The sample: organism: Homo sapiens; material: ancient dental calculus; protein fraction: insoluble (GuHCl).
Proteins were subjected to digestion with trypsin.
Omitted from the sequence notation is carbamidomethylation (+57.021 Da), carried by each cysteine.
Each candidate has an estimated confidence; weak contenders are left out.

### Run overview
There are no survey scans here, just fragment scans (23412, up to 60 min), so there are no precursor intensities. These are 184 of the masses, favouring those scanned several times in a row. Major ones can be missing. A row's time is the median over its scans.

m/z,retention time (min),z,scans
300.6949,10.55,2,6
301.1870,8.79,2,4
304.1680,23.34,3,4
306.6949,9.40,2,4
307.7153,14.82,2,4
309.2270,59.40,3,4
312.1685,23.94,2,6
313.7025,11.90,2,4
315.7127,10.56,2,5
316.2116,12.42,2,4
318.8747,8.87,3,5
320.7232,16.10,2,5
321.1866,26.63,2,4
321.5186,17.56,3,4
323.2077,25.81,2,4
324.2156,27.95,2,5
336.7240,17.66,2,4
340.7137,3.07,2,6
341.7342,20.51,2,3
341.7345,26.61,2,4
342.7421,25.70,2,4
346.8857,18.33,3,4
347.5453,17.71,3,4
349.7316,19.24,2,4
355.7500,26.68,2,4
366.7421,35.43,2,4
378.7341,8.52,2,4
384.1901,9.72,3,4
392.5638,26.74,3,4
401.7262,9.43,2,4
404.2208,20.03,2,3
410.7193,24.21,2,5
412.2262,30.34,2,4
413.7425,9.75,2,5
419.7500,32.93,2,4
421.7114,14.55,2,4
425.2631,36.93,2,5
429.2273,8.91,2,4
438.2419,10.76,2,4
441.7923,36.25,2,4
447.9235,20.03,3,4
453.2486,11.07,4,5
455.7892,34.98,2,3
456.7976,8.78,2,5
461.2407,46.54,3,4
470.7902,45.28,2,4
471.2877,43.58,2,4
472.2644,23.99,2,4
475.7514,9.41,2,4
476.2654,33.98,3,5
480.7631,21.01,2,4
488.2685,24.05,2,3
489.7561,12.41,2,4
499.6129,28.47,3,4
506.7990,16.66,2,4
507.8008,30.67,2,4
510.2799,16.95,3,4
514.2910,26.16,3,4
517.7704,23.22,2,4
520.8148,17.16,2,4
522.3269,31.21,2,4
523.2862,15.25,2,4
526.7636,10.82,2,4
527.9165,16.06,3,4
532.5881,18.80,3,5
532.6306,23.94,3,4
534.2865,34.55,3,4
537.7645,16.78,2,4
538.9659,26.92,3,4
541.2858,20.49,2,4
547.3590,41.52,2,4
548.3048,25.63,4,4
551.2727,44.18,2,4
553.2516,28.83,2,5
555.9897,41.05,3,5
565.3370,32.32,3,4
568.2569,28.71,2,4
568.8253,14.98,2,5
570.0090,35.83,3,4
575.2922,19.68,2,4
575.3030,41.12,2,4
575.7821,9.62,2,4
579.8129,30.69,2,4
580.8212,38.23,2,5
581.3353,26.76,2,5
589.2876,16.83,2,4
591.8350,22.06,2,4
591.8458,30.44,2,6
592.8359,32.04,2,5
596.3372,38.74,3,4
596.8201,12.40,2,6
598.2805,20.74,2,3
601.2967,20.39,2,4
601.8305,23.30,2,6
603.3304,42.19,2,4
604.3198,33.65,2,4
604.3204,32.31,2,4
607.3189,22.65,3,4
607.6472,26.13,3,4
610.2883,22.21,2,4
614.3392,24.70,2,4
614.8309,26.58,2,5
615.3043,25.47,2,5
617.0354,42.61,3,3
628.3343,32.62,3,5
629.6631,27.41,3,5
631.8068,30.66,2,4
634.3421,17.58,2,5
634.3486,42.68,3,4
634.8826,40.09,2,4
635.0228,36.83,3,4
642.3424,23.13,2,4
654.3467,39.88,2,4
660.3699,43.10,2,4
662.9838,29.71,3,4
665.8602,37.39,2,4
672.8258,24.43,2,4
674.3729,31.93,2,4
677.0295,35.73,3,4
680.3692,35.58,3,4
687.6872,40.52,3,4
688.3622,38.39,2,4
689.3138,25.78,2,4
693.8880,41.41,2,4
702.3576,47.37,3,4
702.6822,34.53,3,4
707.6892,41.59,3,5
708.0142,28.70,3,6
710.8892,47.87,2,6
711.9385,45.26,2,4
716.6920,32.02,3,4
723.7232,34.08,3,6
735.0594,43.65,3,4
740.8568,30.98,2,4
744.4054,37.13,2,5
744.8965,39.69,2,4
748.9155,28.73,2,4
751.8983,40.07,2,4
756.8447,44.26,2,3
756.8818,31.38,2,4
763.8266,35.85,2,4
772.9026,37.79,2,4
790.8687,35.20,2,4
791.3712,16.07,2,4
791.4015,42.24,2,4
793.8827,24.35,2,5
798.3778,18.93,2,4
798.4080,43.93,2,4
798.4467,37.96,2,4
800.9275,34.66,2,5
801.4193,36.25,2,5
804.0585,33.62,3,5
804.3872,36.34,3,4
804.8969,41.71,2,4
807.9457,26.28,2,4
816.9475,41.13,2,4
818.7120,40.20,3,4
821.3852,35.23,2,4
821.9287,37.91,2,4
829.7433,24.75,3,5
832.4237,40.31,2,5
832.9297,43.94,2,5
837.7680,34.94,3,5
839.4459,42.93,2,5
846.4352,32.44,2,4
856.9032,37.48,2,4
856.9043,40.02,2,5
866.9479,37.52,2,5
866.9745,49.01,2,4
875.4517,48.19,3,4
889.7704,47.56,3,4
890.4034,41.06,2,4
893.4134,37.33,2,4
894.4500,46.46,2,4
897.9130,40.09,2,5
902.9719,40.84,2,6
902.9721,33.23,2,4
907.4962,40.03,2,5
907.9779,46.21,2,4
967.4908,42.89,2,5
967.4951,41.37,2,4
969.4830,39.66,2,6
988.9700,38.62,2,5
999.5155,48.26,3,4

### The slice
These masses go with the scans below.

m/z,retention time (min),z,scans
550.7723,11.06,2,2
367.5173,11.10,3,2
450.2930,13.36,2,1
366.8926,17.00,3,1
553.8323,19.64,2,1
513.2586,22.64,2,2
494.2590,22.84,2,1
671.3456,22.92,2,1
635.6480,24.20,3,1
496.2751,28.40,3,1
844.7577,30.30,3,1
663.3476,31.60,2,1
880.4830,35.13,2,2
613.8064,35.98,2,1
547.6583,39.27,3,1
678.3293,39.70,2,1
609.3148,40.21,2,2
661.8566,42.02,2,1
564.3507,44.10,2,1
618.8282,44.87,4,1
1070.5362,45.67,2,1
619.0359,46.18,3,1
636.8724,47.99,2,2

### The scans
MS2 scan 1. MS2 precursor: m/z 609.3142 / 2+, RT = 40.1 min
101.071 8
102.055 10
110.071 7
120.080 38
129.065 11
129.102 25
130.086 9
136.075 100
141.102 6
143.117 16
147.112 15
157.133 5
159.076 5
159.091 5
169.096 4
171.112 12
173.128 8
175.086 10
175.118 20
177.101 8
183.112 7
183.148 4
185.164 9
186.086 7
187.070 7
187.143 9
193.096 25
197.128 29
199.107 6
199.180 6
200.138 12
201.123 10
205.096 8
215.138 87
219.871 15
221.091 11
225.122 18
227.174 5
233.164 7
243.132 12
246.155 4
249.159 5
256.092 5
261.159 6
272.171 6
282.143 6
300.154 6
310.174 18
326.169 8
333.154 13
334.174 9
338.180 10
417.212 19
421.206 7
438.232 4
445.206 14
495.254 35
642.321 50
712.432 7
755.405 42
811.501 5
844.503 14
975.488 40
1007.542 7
Candidates, best first:
#1 EIGYLFGQYK (secure)
Assigned peaks: y1 +K = 147.11, y2 +Y = 310.17, y3 +Q = 438.23, y4 +G = 495.25, y5 +F = 642.32, y6 +L = 755.41, y8 +GY = 975.49, b2 +EI = 243.13, b3 +G = 300.15, y1-H2O = 129.10, y1-NH3 = 130.09, y3-NH3 = 421.21, b2-H2O = 225.12, b3-H2O = 282.14, b4-H2O = 445.21, a1 = 102.06, a2 = 215.14, internal-IG-CO = 143.12, internal-IG = 171.11, internal-FG-CO = 177.10, internal-GQ = 186.09, internal-GY-CO = 193.10, internal-FG = 205.10, internal-GY = 221.09, internal-LF-CO = 233.16, internal-LF = 261.16, internal-FGQ = 333.15, internal-IGY = 334.17, Imm-Q = 101.07, Imm-F = 120.08, Imm-Y = 136.08

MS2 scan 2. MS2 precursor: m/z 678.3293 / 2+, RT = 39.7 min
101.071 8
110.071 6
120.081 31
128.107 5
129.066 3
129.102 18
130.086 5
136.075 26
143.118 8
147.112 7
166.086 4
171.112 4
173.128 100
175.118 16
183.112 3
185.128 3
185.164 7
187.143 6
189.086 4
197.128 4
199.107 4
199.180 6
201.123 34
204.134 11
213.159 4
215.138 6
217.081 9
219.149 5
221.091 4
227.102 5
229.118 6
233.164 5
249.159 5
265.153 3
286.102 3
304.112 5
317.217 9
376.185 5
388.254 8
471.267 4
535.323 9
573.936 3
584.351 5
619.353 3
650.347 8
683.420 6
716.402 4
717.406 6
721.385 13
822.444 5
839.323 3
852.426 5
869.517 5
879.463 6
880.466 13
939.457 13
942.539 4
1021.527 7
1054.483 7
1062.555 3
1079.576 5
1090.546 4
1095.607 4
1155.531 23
Candidates, best first:
#1 TVTDSMADFALGK (secure)
Assigned peaks: y1 +K = 147.11, y2 +G = 204.13, y3 +L = 317.22, y4 +A = 388.25, y5 +F = 535.32, y6 +D = 650.35, y7 +A = 721.39, y8 +M = 852.43, y9 +S = 939.46, y10 +D = 1054.48, y11 +T = 1155.53, b2 +TV = 201.12, y1-H2O = 129.10, y1-NH3 = 130.09, b2-H2O = 183.11, a2 = 173.13, internal-LG-CO = 143.12, internal-LG = 171.11, internal-AL = 185.13, internal-TD-CO = 189.09, internal-TD = 217.08, internal-TDS-H2O = 286.10, internal-TDS = 304.11, Imm-F = 120.08

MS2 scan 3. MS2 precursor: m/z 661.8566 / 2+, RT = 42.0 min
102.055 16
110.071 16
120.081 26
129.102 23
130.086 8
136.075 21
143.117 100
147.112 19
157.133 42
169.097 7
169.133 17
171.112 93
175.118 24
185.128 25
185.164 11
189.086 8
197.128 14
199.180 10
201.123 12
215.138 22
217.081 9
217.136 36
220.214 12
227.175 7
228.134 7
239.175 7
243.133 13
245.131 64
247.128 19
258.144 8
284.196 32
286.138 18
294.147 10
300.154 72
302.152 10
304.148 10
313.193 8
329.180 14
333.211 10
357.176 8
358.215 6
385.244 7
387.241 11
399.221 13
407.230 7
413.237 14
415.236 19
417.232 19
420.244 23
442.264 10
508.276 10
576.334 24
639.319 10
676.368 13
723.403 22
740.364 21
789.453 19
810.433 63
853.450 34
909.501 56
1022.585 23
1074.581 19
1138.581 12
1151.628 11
Candidates, best first:
#1 LAN[Deamidated]GILTMTLM[Oxidation]K (secure)
Assigned peaks: y1 +K = 147.11, y2 +M[Oxidation] = 294.15, y3 +L = 407.23, y4 +T = 508.28, y5 +M = 639.32, y6 +T = 740.36, y7 +L = 853.45, y10 +N[Deamidated]GI = 1138.58, b2 +LA = 185.13, b3 +N[Deamidated] = 300.15, b4 +G = 357.18, y1-H2O = 129.10, y1-NH3 = 130.09, y6-CH4SO = 676.37, y7-CH4SO = 789.45, y10-CH4SO = 1074.58, a2 = 157.13, a4 = 329.18, internal-GIL = 284.20, internal-N[Deamidated]GI = 286.14, internal-GILT = 385.24, internal-N[Deamidated]GIL = 399.22

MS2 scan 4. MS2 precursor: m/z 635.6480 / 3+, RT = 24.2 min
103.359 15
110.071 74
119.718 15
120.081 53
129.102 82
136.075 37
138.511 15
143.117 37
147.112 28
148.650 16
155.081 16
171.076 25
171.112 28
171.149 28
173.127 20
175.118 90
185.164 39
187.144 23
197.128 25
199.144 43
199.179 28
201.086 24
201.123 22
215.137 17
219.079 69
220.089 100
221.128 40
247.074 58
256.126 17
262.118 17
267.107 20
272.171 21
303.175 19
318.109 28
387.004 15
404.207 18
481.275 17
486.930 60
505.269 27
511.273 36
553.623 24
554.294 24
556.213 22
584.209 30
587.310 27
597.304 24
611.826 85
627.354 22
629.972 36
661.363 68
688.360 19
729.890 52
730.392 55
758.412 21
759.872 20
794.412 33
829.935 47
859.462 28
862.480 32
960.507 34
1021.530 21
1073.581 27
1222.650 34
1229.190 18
Candidates, best first:
#1 DMAEHVFNVGTGK[Methyl]GSSVR (probable)
Assigned peaks: y1 +R = 175.12, y5 = 505.27, y9 = 862.48, y10++ +V = 481.28, y12 +FN = 1222.65, y12++ = 611.83, y13++ +V = 661.36, y14++ +H = 729.89, y15++ +E = 794.41, y16++ +A = 829.94, y16+++ = 553.62, y17+++ +M = 597.30, b2 +DM = 247.07, b3 +A = 318.11, b5 +EH = 584.21, a2 = 219.08, a5 = 556.21, precursor-NH3+++ = 629.97, Imm-H = 110.07, Imm-F = 120.08, y14++ 13C = 730.39

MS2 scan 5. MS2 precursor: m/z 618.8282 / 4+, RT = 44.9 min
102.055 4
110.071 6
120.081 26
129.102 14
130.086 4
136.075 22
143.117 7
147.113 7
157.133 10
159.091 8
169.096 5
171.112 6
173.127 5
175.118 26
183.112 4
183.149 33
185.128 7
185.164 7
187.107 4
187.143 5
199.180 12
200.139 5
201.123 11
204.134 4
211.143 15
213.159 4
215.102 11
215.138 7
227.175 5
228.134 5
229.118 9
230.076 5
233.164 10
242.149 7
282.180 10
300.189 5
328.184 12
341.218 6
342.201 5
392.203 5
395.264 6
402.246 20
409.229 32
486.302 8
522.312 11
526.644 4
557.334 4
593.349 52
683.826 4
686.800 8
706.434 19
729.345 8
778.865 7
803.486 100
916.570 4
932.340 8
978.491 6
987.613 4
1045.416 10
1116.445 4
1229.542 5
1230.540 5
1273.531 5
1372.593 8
Candidates, best first:
#1 VN[Deamidated]IIGEHTDYN[Deamidated]GGLALPIALPHR (secure)
Assigned peaks: y1 +R = 175.12, y3 +PH = 409.23, y4 +L = 522.31, y5 +A = 593.35, y6 +I = 706.43, y7 +P = 803.49, y7++ = 402.25, y8 +L = 916.57, y9 +A = 987.61, b2 +VN[Deamidated] = 215.10, b3 +I = 328.18, b13 = 1372.59, b13++ = 686.80, b15++ +LA = 778.87, y3-NH3 = 392.20, a2 = 187.11, a3 = 300.19, internal-IG-CO = 143.12, internal-LA-CO = 157.13, internal-IG = 171.11, internal-LP-CO = 183.15, internal-LA = 185.13, internal-II-CO = 199.18, internal-N[Deamidated]I-CO = 201.12, internal-LP = 211.14, internal-II = 227.18, internal-GGL = 228.13, internal-N[Deamidated]I = 229.12, internal-N[Deamidated]GG = 230.08, internal-GLA = 242.15, internal-ALP = 282.18, internal-N[Deamidated]II = 342.20, internal-LALP = 395.26, Imm-E = 102.06, Imm-H = 110.07, Imm-Y = 136.08

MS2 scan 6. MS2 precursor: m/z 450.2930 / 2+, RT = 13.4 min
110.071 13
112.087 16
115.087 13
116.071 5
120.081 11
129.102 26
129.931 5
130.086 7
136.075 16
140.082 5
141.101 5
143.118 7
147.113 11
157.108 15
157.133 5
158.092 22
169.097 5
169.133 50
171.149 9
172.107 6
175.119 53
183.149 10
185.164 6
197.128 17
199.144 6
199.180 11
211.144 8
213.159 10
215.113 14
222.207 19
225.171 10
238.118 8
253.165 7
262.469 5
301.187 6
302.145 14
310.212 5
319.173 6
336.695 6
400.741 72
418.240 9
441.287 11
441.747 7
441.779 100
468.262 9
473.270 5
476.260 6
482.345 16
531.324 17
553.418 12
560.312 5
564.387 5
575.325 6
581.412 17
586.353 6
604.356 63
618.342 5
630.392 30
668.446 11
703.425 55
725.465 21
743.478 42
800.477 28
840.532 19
Candidates, best first:
#1 RLVIVSGR (secure)
Assigned peaks: y1 +R = 175.12, y3 +SG = 319.17, y4 +V = 418.24, y5 +I = 531.32, y6 +V = 630.39, y7 +L = 743.48, b4 = 482.35, b5 +V = 581.41, b6 +S = 668.45, b7 +G = 725.47, y1-H2O = 157.11, y1-NH3 = 158.09, y2-NH3 = 215.11, y3-NH3 = 302.15, b2-NH3 = 253.17, b5-NH3 = 564.39, a5 = 553.42, precursor-H2O++ = 441.29, precursor-NH3++ = 441.78, Imm-R-NH3 = 112.09

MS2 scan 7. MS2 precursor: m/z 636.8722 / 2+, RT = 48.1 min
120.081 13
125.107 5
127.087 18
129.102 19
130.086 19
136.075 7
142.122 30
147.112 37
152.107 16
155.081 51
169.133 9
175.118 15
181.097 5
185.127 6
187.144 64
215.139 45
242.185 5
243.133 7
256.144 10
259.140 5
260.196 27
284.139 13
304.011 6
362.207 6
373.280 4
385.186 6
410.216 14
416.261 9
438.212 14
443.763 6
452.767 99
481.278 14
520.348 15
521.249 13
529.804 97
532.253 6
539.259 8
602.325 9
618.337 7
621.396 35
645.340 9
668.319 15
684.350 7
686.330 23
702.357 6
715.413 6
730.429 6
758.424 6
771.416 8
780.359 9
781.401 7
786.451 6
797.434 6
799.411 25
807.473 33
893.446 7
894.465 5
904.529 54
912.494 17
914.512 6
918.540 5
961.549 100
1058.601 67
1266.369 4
Candidates, best first:
#1 LTPGPWTFILK (secure)
Assigned peaks: y1 +K = 147.11, y2 +L = 260.20, y3 +I = 373.28, y4 +F = 520.35, y5 +T = 621.40, y6 +W = 807.47, y7 +P = 904.53, y7++ = 452.77, y8 +G = 961.55, y8++ = 481.28, y9 +P = 1058.60, y9++ = 529.80, b2 +LT = 215.14, y1-H2O = 129.10, y1-NH3 = 130.09, y2-H2O = 242.19, y7-H2O++ = 443.76, a2 = 187.14, internal-PG-CO = 127.09, internal-PG = 155.08, internal-PW-CO = 256.14, internal-PW = 284.14, internal-TFI = 362.21, internal-PWT = 385.19, internal-PGPW = 438.21, internal-PWTF = 532.25, internal-PGPWT = 539.26, internal-PWTFI = 645.34, internal-PGPWTF = 686.33, internal-PWTFIL = 758.42, Imm-F = 120.08

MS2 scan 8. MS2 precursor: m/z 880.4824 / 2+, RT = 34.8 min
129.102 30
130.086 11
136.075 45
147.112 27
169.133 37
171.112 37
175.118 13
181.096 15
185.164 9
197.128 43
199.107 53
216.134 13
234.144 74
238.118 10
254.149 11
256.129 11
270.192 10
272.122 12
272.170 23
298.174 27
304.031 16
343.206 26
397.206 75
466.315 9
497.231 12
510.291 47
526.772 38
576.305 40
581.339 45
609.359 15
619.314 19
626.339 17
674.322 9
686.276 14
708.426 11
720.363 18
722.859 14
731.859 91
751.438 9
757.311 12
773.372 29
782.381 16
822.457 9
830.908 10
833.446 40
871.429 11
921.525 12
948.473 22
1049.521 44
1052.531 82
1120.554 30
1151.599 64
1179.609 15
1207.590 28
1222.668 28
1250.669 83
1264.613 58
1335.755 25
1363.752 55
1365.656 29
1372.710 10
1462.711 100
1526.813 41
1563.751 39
Candidates, best first:
#1 R[Methyl]VPVDVAEGDVVIYSK (favoured)
#2 RVPVD[Methyl]VAEGDVVIYSK (outside chance)
Same sequence; the site is what is uncertain.
Assigned peaks under the best match: y1 +K = 147.11, y2 +S = 234.14, y3 +Y = 397.21, y4 +I = 510.29, y5 +V = 609.36, y6 +V = 708.43, b2 +R[Methyl]V = 270.19, b4 +PV = 466.32, b5 +D = 581.34, b7 +VA = 751.44, b10 +EGD = 1052.53, b10++ = 526.77, b11 +V = 1151.60, b11++ = 576.31, b12 +V = 1250.67, b13 +I = 1363.75, b14 +Y = 1526.81, y1-H2O = 129.10, y1-NH3 = 130.09, y2-H2O = 216.13, a12 = 1222.67, a13 = 1335.76, internal-VP-CO = 169.13, internal-VA = 171.11, internal-VP = 197.13, internal-GDV = 272.12, Imm-Y = 136.08

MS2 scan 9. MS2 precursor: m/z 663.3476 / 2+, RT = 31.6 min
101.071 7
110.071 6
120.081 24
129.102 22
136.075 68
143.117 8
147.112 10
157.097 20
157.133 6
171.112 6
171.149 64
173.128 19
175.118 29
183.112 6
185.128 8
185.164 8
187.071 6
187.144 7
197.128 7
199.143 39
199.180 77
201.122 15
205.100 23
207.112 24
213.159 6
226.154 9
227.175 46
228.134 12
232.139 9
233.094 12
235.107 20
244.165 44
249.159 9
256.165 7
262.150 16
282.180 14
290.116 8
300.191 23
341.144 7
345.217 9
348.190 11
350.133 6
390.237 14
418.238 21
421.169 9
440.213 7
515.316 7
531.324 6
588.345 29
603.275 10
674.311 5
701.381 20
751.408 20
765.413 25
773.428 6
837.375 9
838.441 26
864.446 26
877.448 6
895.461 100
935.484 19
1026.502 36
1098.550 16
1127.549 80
Candidates, best first:
#1 VVTMGSYGIGVSR (secure)
Assigned peaks: y1 +R = 175.12, y2 +S = 262.15, y4 +GV = 418.24, y5 +I = 531.32, y6 +G = 588.35, y7 +Y = 751.41, y8 +S = 838.44, y9 +G = 895.46, y10 +M = 1026.50, y11 +T = 1127.55, b2 +VV = 199.14, b3 +T = 300.19, y9-H2O = 877.45, b3-H2O = 282.18, a2 = 171.15, internal-GV-CO = 129.10, internal-GI-CO = 143.12, internal-GV = 157.10, internal-GI = 171.11, internal-VT-CO = 173.13, internal-VT-H2O = 183.11, internal-VT = 201.12, internal-TM-CO = 205.10, internal-GIG = 228.13, internal-TM = 233.09, internal-TMG = 290.12, Imm-Y = 136.08

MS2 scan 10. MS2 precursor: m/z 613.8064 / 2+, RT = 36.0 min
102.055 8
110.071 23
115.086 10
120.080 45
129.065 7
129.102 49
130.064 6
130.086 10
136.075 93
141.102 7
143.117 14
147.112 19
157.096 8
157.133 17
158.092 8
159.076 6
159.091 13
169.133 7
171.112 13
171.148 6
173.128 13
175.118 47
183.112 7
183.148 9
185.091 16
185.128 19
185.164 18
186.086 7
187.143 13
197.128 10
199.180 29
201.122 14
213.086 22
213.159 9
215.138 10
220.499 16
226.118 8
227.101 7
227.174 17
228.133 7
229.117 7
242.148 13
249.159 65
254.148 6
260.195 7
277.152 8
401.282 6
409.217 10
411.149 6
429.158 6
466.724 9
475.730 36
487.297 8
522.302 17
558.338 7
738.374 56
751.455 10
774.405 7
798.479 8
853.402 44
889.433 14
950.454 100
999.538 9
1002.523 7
Candidates, best first: unknown

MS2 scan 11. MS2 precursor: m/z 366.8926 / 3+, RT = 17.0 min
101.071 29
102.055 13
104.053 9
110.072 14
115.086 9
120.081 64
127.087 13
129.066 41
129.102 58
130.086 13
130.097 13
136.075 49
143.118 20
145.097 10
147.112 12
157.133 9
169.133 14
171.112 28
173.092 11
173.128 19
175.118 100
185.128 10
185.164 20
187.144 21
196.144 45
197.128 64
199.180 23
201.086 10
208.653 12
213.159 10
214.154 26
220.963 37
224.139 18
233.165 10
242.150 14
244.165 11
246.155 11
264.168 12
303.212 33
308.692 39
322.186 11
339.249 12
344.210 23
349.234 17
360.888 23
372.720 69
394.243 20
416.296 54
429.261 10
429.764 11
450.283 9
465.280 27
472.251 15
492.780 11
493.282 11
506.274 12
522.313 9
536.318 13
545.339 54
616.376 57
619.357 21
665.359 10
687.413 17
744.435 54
Candidates, best first:
#1 QILGAAEIKR (secure)
Assigned peaks: y1 +R = 175.12, y2 +K = 303.21, y3 +I = 416.30, y3++ = 208.65, y4 +E = 545.34, y5 +A = 616.38, y5++ = 308.69, y6 +A = 687.41, y6++ = 344.21, y7 +G = 744.44, y7++ = 372.72, y8++ +L = 429.26, b2 +QI = 242.15, y4-H2O++ = 264.17, b2-H2O = 224.14, b4-H2O = 394.24, b5-H2O = 465.28, b6-H2O = 536.32, b7-H2O = 665.36, a1 = 101.07, a2 = 214.15, precursor-H2O+++ = 360.89, internal-GA = 129.07, internal-LG-CO = 143.12, internal-LG = 171.11, internal-AE-CO = 173.09, internal-AE = 201.09, Imm-E = 102.06, y8++ 13C = 429.76

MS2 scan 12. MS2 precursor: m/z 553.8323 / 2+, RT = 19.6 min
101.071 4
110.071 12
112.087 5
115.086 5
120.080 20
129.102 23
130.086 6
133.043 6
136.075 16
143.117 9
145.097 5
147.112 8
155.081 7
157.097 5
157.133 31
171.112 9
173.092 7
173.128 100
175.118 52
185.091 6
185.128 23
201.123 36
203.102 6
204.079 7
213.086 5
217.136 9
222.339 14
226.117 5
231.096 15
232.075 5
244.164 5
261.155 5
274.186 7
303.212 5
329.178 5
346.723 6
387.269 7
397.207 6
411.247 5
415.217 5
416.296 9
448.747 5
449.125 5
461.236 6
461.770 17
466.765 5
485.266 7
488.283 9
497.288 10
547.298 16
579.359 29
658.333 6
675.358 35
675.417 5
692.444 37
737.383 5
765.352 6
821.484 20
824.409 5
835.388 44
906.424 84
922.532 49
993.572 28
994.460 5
Candidates, best first:
#1 IATEIYLKR (secure)
Assigned peaks: y1 +R = 175.12, y2 +K = 303.21, y3 +L = 416.30, y4 +Y = 579.36, y5 +I = 692.44, y5++ = 346.72, y6 +E = 821.48, y6++ = 411.25, y7 +T = 922.53, y7++ = 461.77, y8 +A = 993.57, y8++ = 497.29, b2 +IA = 185.13, b4 +TE = 415.22, y5-NH3 = 675.42, y8-H2O++ = 488.28, b4-H2O = 397.21, a2 = 157.13, Imm-R-NH3 = 112.09, Imm-Y = 136.08

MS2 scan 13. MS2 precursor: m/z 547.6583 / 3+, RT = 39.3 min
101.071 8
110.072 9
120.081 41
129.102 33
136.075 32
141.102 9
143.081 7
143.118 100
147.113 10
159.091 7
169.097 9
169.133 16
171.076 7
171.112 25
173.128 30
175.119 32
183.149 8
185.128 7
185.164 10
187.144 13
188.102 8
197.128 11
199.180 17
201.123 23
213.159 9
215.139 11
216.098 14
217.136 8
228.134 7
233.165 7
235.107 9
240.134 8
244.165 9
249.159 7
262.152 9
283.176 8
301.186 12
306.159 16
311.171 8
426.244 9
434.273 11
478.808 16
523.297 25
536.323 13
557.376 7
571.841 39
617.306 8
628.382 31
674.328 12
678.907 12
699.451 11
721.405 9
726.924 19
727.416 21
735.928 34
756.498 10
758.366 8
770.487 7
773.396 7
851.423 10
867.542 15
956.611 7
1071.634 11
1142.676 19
Candidates, best first:
#1 GLNTLADTVK[Methyl]VTLGPK (probable)
Assigned peaks: y1 +K = 147.11, y2 +P = 244.17, y3 +G = 301.19, y7 = 756.50, y9 +TV = 956.61, y9++ = 478.81, y10 +D = 1071.63, y10++ = 536.32, y11 +A = 1142.68, y11++ = 571.84, y12++ +L = 628.38, y13++ +T = 678.91, y14++ +N = 735.93, b2 +GL = 171.11, y1-H2O = 129.10, y3-H2O = 283.18, y5-H2O++ = 249.16, y14-H2O++ = 726.92, y14-NH3++ = 727.42, a2 = 143.12, internal-TV-CO = 173.13, internal-LA = 185.13, internal-TL-CO = 187.14, internal-NT-CO = 188.10, internal-TL-H2O = 197.13, internal-TV = 201.12, internal-TL = 215.14, internal-NT = 216.10, internal-LN = 228.13

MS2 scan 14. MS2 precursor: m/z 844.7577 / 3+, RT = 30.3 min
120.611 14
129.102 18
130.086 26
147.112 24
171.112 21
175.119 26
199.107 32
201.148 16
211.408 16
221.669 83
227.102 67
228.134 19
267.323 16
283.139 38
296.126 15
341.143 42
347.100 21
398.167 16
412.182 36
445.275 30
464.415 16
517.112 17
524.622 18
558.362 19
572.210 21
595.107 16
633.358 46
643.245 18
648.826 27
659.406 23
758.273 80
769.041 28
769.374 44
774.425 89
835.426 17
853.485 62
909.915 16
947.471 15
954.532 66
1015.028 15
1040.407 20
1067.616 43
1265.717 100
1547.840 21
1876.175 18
Candidates, best first:
#1 AGVPENACADPANPTLTGHTLGAGLK (probable)
Assigned peaks: y1 +K = 147.11, y5 = 445.28, y6 +L = 558.36, y7 +T = 659.41, y9 +GH = 853.49, y10 +T = 954.53, y11 +L = 1067.62, y13 +PT = 1265.72, y13++ = 633.36, y16 +PAN = 1547.84, y16++ = 774.43, y19++ +CAD = 947.47, y23+++ = 769.04, b3 +AGV = 228.13, y1-H2O = 129.10, y1-NH3 = 130.09, internal-LG = 171.11, internal-PT = 199.11, internal-PE = 227.10, internal-PAN = 283.14, internal-PEN = 341.14, internal-CAD = 347.10, internal-DPAN = 398.17, internal-PENA = 412.18, internal-PENAC = 572.21, internal-PENACA = 643.25, y23+++ 13C = 769.37

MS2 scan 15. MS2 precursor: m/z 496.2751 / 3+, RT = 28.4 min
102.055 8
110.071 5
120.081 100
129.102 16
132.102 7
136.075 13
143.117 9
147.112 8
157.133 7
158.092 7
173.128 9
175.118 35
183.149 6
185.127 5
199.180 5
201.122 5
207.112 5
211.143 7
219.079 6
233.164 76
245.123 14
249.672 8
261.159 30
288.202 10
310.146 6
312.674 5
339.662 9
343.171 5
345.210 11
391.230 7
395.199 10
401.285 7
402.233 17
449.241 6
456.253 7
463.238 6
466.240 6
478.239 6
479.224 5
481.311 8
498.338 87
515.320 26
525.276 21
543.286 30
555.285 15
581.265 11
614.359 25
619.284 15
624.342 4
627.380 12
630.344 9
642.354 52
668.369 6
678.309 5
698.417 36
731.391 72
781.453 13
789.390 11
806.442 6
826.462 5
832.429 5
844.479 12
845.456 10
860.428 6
Candidates, best first: none found

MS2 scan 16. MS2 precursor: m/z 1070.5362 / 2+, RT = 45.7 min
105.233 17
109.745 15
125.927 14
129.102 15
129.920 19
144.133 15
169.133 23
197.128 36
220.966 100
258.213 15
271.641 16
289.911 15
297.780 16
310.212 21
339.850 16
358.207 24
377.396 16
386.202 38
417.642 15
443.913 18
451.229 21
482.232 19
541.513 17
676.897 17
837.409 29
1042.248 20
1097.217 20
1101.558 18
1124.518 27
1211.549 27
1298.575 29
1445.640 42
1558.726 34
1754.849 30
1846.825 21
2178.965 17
Candidates, best first:
#1 GVTGAPVLFSSTGEGLTDFER (probable)
Assigned peaks: y3 +FER = 451.23, y7 = 837.41, y10 +TGE = 1124.52, y11 +S = 1211.55, y12 +S = 1298.58, y13 +F = 1445.64, y14 +L = 1558.73, y16 +PV = 1754.85, b5 = 386.20, a2 = 129.10, a5 = 358.21, internal-PVL = 310.21

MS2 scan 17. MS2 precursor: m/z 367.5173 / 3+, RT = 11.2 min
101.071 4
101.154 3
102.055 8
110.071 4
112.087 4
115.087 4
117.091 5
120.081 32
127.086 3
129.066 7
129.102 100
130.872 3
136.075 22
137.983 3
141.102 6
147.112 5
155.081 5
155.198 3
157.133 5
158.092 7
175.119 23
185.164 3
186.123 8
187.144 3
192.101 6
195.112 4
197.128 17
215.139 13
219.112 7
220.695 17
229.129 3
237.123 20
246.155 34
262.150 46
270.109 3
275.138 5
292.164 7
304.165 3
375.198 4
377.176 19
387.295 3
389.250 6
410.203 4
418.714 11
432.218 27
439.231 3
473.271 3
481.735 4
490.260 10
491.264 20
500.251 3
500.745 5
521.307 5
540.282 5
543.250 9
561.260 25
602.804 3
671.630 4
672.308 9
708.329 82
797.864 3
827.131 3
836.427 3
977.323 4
Candidates, best first:
#1 TYKFEGEAR (secure)
Assigned peaks: y1 +R = 175.12, y2 +A = 246.16, y3 +E = 375.20, y4 +G = 432.22, y5 +E = 561.26, y6 +F = 708.33, y7 +K = 836.43, y7++ = 418.71, y8++ +Y = 500.25, b4 = 540.28, y1-NH3 = 158.09, y2-NH3 = 229.13, y5-H2O = 543.25, y7-NH3++ = 410.20, a2 = 237.12, internal-YK = 292.16, internal-YKF = 439.23, Imm-E = 102.06, Imm-R-NH3 = 112.09, Imm-F = 120.08, Imm-Y = 136.08

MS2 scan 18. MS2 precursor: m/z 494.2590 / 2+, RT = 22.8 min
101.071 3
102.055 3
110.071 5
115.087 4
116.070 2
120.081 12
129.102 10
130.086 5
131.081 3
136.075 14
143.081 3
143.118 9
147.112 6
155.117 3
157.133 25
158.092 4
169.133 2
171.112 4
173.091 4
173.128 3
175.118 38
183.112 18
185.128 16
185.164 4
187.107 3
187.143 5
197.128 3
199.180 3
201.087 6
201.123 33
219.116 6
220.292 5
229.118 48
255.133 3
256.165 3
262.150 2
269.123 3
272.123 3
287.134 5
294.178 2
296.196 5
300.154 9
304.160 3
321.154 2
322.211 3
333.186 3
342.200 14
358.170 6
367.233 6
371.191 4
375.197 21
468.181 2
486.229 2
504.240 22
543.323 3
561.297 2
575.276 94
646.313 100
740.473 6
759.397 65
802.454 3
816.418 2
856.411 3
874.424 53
Candidates, best first:
#1 LDLAAEAER (favoured)
#2 LDIAAEAER (outside chance)
Leucine and isoleucine cannot be told apart here.
Assigned peaks under the best match: y1 +R = 175.12, y2 +E = 304.16, y3 +A = 375.20, y4 +E = 504.24, y5 +A = 575.28, y6 +A = 646.31, y7 +L = 759.40, y8 +D = 874.42, b2 +LD = 229.12, b3 +L = 342.20, y1-NH3 = 158.09, y2-NH3 = 287.13, y3-NH3 = 358.17, y4-H2O = 486.23, y8-H2O = 856.41, a2 = 201.12, internal-AA-CO = 115.09, internal-AA = 143.08, internal-LA-CO = 157.13, internal-AE-CO = 173.09, internal-LA = 185.13, internal-AE = 201.09, internal-LAA = 256.17, internal-AAE = 272.12, internal-DLA = 300.15, internal-DLAA = 371.19, Imm-E = 102.06

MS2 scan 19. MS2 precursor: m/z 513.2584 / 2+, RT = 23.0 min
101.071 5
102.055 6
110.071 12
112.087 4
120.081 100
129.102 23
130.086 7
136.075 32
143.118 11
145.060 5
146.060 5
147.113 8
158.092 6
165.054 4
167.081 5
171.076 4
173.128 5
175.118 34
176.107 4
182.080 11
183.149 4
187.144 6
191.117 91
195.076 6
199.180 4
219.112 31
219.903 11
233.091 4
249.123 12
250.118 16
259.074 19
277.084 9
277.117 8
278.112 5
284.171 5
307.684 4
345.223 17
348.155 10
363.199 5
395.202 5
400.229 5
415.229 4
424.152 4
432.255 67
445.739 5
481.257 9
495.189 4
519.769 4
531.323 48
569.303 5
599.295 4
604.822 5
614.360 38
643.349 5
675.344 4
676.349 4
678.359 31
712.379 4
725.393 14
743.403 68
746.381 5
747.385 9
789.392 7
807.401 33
Candidates, best first:
#1 AFEM[Oxidation]VSGLR (secure)
Assigned peaks: y1 +R = 175.12, y3 +GL = 345.22, y4 +S = 432.26, y5 +V = 531.32, y6 +M[Oxidation] = 678.36, y7 +E = 807.40, b2 +AF = 219.11, b3 +E = 348.16, b4 +M[Oxidation] = 495.19, y1-NH3 = 158.09, y4-NH3 = 415.23, y6-CH4SO = 614.36, y7-CH4SO = 743.40, y7-H2O = 789.39, y7-H2O++ = 395.20, a2 = 191.12, precursor-CH4SO++ = 481.26, internal-SG = 145.06, internal-FE-CO = 249.12, internal-EM[Oxidation]-H2O = 259.07, internal-EM[Oxidation] = 277.08, internal-FE = 277.12, internal-FEM[Oxidation] = 424.15, Imm-E = 102.06, Imm-R-NH3 = 112.09, Imm-F = 120.08

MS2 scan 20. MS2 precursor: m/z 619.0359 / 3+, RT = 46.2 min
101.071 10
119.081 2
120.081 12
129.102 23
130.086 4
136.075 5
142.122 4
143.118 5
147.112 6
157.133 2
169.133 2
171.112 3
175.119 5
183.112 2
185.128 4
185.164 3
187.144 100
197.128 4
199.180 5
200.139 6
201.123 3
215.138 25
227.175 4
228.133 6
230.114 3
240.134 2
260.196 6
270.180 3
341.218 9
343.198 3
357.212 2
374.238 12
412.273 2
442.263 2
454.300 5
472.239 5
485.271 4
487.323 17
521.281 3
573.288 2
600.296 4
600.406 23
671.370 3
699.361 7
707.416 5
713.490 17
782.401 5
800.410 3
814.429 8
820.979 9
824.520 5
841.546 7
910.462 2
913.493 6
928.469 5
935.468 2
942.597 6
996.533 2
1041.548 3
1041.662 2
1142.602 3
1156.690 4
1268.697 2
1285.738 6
Candidates, best first:
#1 TIAGVKEDVTQIILNIK (secure)
Assigned peaks: y1 +K = 147.11, y2 +I = 260.20, y3 +N = 374.24, y4 +L = 487.32, y5 +I = 600.41, y6 +I = 713.49, y7 +Q = 841.55, y8 +T = 942.60, y9 +V = 1041.66, y10 +D = 1156.69, y11 +E = 1285.74, y12++ +K = 707.42, y15++ +AGV = 820.98, b2 +TI = 215.14, b4 +AG = 343.20, b5 +V = 442.26, b8 +KED = 814.43, b9 +V = 913.49, b11 +TQ = 1142.60, y1-H2O = 129.10, y1-NH3 = 130.09, y3-NH3 = 357.21, y7-NH3 = 824.52, y11-NH3 = 1268.70, b2-H2O = 197.13, b10-H2O = 996.53, a2 = 187.14, internal-IA-CO = 157.13, internal-VT-H2O = 183.11, internal-IA = 185.13, internal-II-CO = 199.18, internal-LN-CO = 200.14, internal-VT = 201.12, internal-II = 227.18, internal-LN = 228.13, internal-TQ = 230.11, internal-ILN = 341.22, internal-IILN = 454.30, internal-VKED = 472.24, Imm-Q = 101.07

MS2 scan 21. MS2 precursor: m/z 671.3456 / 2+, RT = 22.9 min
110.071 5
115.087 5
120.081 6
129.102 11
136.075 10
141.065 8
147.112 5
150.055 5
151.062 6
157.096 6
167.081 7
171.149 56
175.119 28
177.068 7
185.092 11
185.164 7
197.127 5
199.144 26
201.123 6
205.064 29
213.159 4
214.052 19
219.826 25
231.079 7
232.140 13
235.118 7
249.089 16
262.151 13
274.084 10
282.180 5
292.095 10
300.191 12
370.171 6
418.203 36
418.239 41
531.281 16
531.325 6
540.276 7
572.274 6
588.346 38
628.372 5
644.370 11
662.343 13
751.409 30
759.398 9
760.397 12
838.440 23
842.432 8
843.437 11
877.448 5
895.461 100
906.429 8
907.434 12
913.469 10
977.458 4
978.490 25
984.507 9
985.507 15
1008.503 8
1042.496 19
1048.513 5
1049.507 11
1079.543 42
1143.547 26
Relative to scan 9, this peptide measures about 16.00 Da heavier. Recurring here: scan 9's y1, y2, y4, y5, y6, y7, y8 and y9. Moved by the same mass: scan 9's y10 to 1042.50, y11 to 1143.55.
Candidates, best first:
#1 VVTM[Oxidation]GSYGIGVSR (secure)
Assigned peaks: y1 +R = 175.12, y2 +S = 262.15, y4 +GV = 418.24, y5 +I = 531.33, y6 +G = 588.35, y7 +Y = 751.41, y8 +S = 838.44, y9 +G = 895.46, y10 +M[Oxidation] = 1042.50, y11 +T = 1143.55, y11++ = 572.27, b2 +VV = 199.14, b3 +T = 300.19, y9-H2O = 877.45, y11-CH4SO = 1079.54, y11-CH4SO++ = 540.28, b3-H2O = 282.18, b9-H2O = 906.43, a2 = 171.15, precursor-H2O++ = 662.34, internal-GV-CO = 129.10, internal-GV = 157.10, internal-M[Oxidation]G-CO = 177.07, internal-VT = 201.12, internal-M[Oxidation]G = 205.06, internal-TM[Oxidation]-H2O = 231.08, internal-TM[Oxidation] = 249.09, internal-M[Oxidation]GS-H2O = 274.08, internal-M[Oxidation]GS = 292.10, Imm-Y = 136.08

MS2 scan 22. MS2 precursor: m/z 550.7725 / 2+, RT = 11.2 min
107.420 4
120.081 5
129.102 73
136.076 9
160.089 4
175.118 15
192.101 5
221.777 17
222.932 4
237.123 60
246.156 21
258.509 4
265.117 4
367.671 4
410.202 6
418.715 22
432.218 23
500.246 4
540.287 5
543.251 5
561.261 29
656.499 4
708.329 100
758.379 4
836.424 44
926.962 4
Same neutral mass as scan 17, at another charge and at about the same time. The peaks in common include that scan's y1, y2, y4, y5, y6, y7, y7++ and y8++.
Candidates, best first:
#1 TYKFEGEAR (secure)
Assigned peaks: y1 +R = 175.12, y2 +A = 246.16, y4 +GE = 432.22, y5 +E = 561.26, y6 +F = 708.33, y7 +K = 836.42, y7++ = 418.72, y8++ +Y = 500.25, b2 +TY = 265.12, y5-H2O = 543.25, y7-NH3++ = 410.20, a2 = 237.12, Imm-F = 120.08, Imm-Y = 136.08

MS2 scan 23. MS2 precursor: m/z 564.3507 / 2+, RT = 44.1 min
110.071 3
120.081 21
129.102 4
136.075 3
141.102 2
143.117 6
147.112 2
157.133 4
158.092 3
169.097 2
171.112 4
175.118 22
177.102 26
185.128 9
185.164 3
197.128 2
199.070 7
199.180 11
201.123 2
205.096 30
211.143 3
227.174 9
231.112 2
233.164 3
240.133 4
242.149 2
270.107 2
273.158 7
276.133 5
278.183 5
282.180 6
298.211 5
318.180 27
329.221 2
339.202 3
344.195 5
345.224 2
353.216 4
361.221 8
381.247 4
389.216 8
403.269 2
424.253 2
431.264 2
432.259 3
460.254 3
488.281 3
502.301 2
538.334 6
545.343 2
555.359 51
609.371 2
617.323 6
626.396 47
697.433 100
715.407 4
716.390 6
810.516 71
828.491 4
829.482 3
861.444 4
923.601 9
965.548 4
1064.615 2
Candidates, best first:
#1 GFILAAPLAVR (secure)
Assigned peaks: y1 +R = 175.12, y3 +AV = 345.22, y5 +PL = 555.36, y5++ = 278.18, y6 +A = 626.40, y7 +A = 697.43, y8 +L = 810.52, y9 +I = 923.60, b2 +GF = 205.10, b3 +I = 318.18, b4 +L = 431.26, b5 +A = 502.30, y1-NH3 = 158.09, y5-NH3 = 538.33, y6-NH3 = 609.37, a2 = 177.10, a4 = 403.27, internal-AP-CO = 141.10, internal-AV-CO = 143.12, internal-LA-CO = 157.13, internal-AP = 169.10, internal-AV = 171.11, internal-LA = 185.13, internal-IL-CO = 199.18, internal-PL = 211.14, internal-IL = 227.17, internal-AAP = 240.13, internal-APL = 282.18, internal-ILA = 298.21, internal-LAAP = 353.22, internal-PLAV = 381.25, Imm-F = 120.08

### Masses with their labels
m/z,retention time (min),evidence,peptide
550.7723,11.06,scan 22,TYKFEGEAR
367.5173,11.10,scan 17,TYKFEGEAR
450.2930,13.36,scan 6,RLVIVSGR
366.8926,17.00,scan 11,QILGAAEIKR
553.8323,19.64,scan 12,IATEIYLKR
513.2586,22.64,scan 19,AFEM[Oxidation]VSGLR
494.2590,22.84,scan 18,LDLAAEAER (I or L uncertain)
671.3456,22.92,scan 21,VVTM[Oxidation]GSYGIGVSR
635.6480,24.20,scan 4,DMAEHVFNVGTGK[Methyl]GSSVR
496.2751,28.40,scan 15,unassigned
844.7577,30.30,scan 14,AGVPENACADPANPTLTGHTLGAGLK
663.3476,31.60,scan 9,VVTMGSYGIGVSR
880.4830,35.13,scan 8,R[Methyl]VPVDVAEGDVVIYSK (site uncertain)
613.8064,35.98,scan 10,unassigned
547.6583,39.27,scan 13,GLNTLADTVK[Methyl]VTLGPK
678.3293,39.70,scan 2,TVTDSMADFALGK
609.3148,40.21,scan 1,EIGYLFGQYK
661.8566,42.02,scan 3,LAN[Deamidated]GILTMTLM[Oxidation]K
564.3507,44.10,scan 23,GFILAAPLAVR
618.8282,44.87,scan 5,VN[Deamidated]IIGEHTDYN[Deamidated]GGLALPIALPHR
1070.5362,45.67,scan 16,GVTGAPVLFSSTGEGLTDFER
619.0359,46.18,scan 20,TIAGVKEDVTQIILNIK
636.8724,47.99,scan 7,LTPGPWTFILK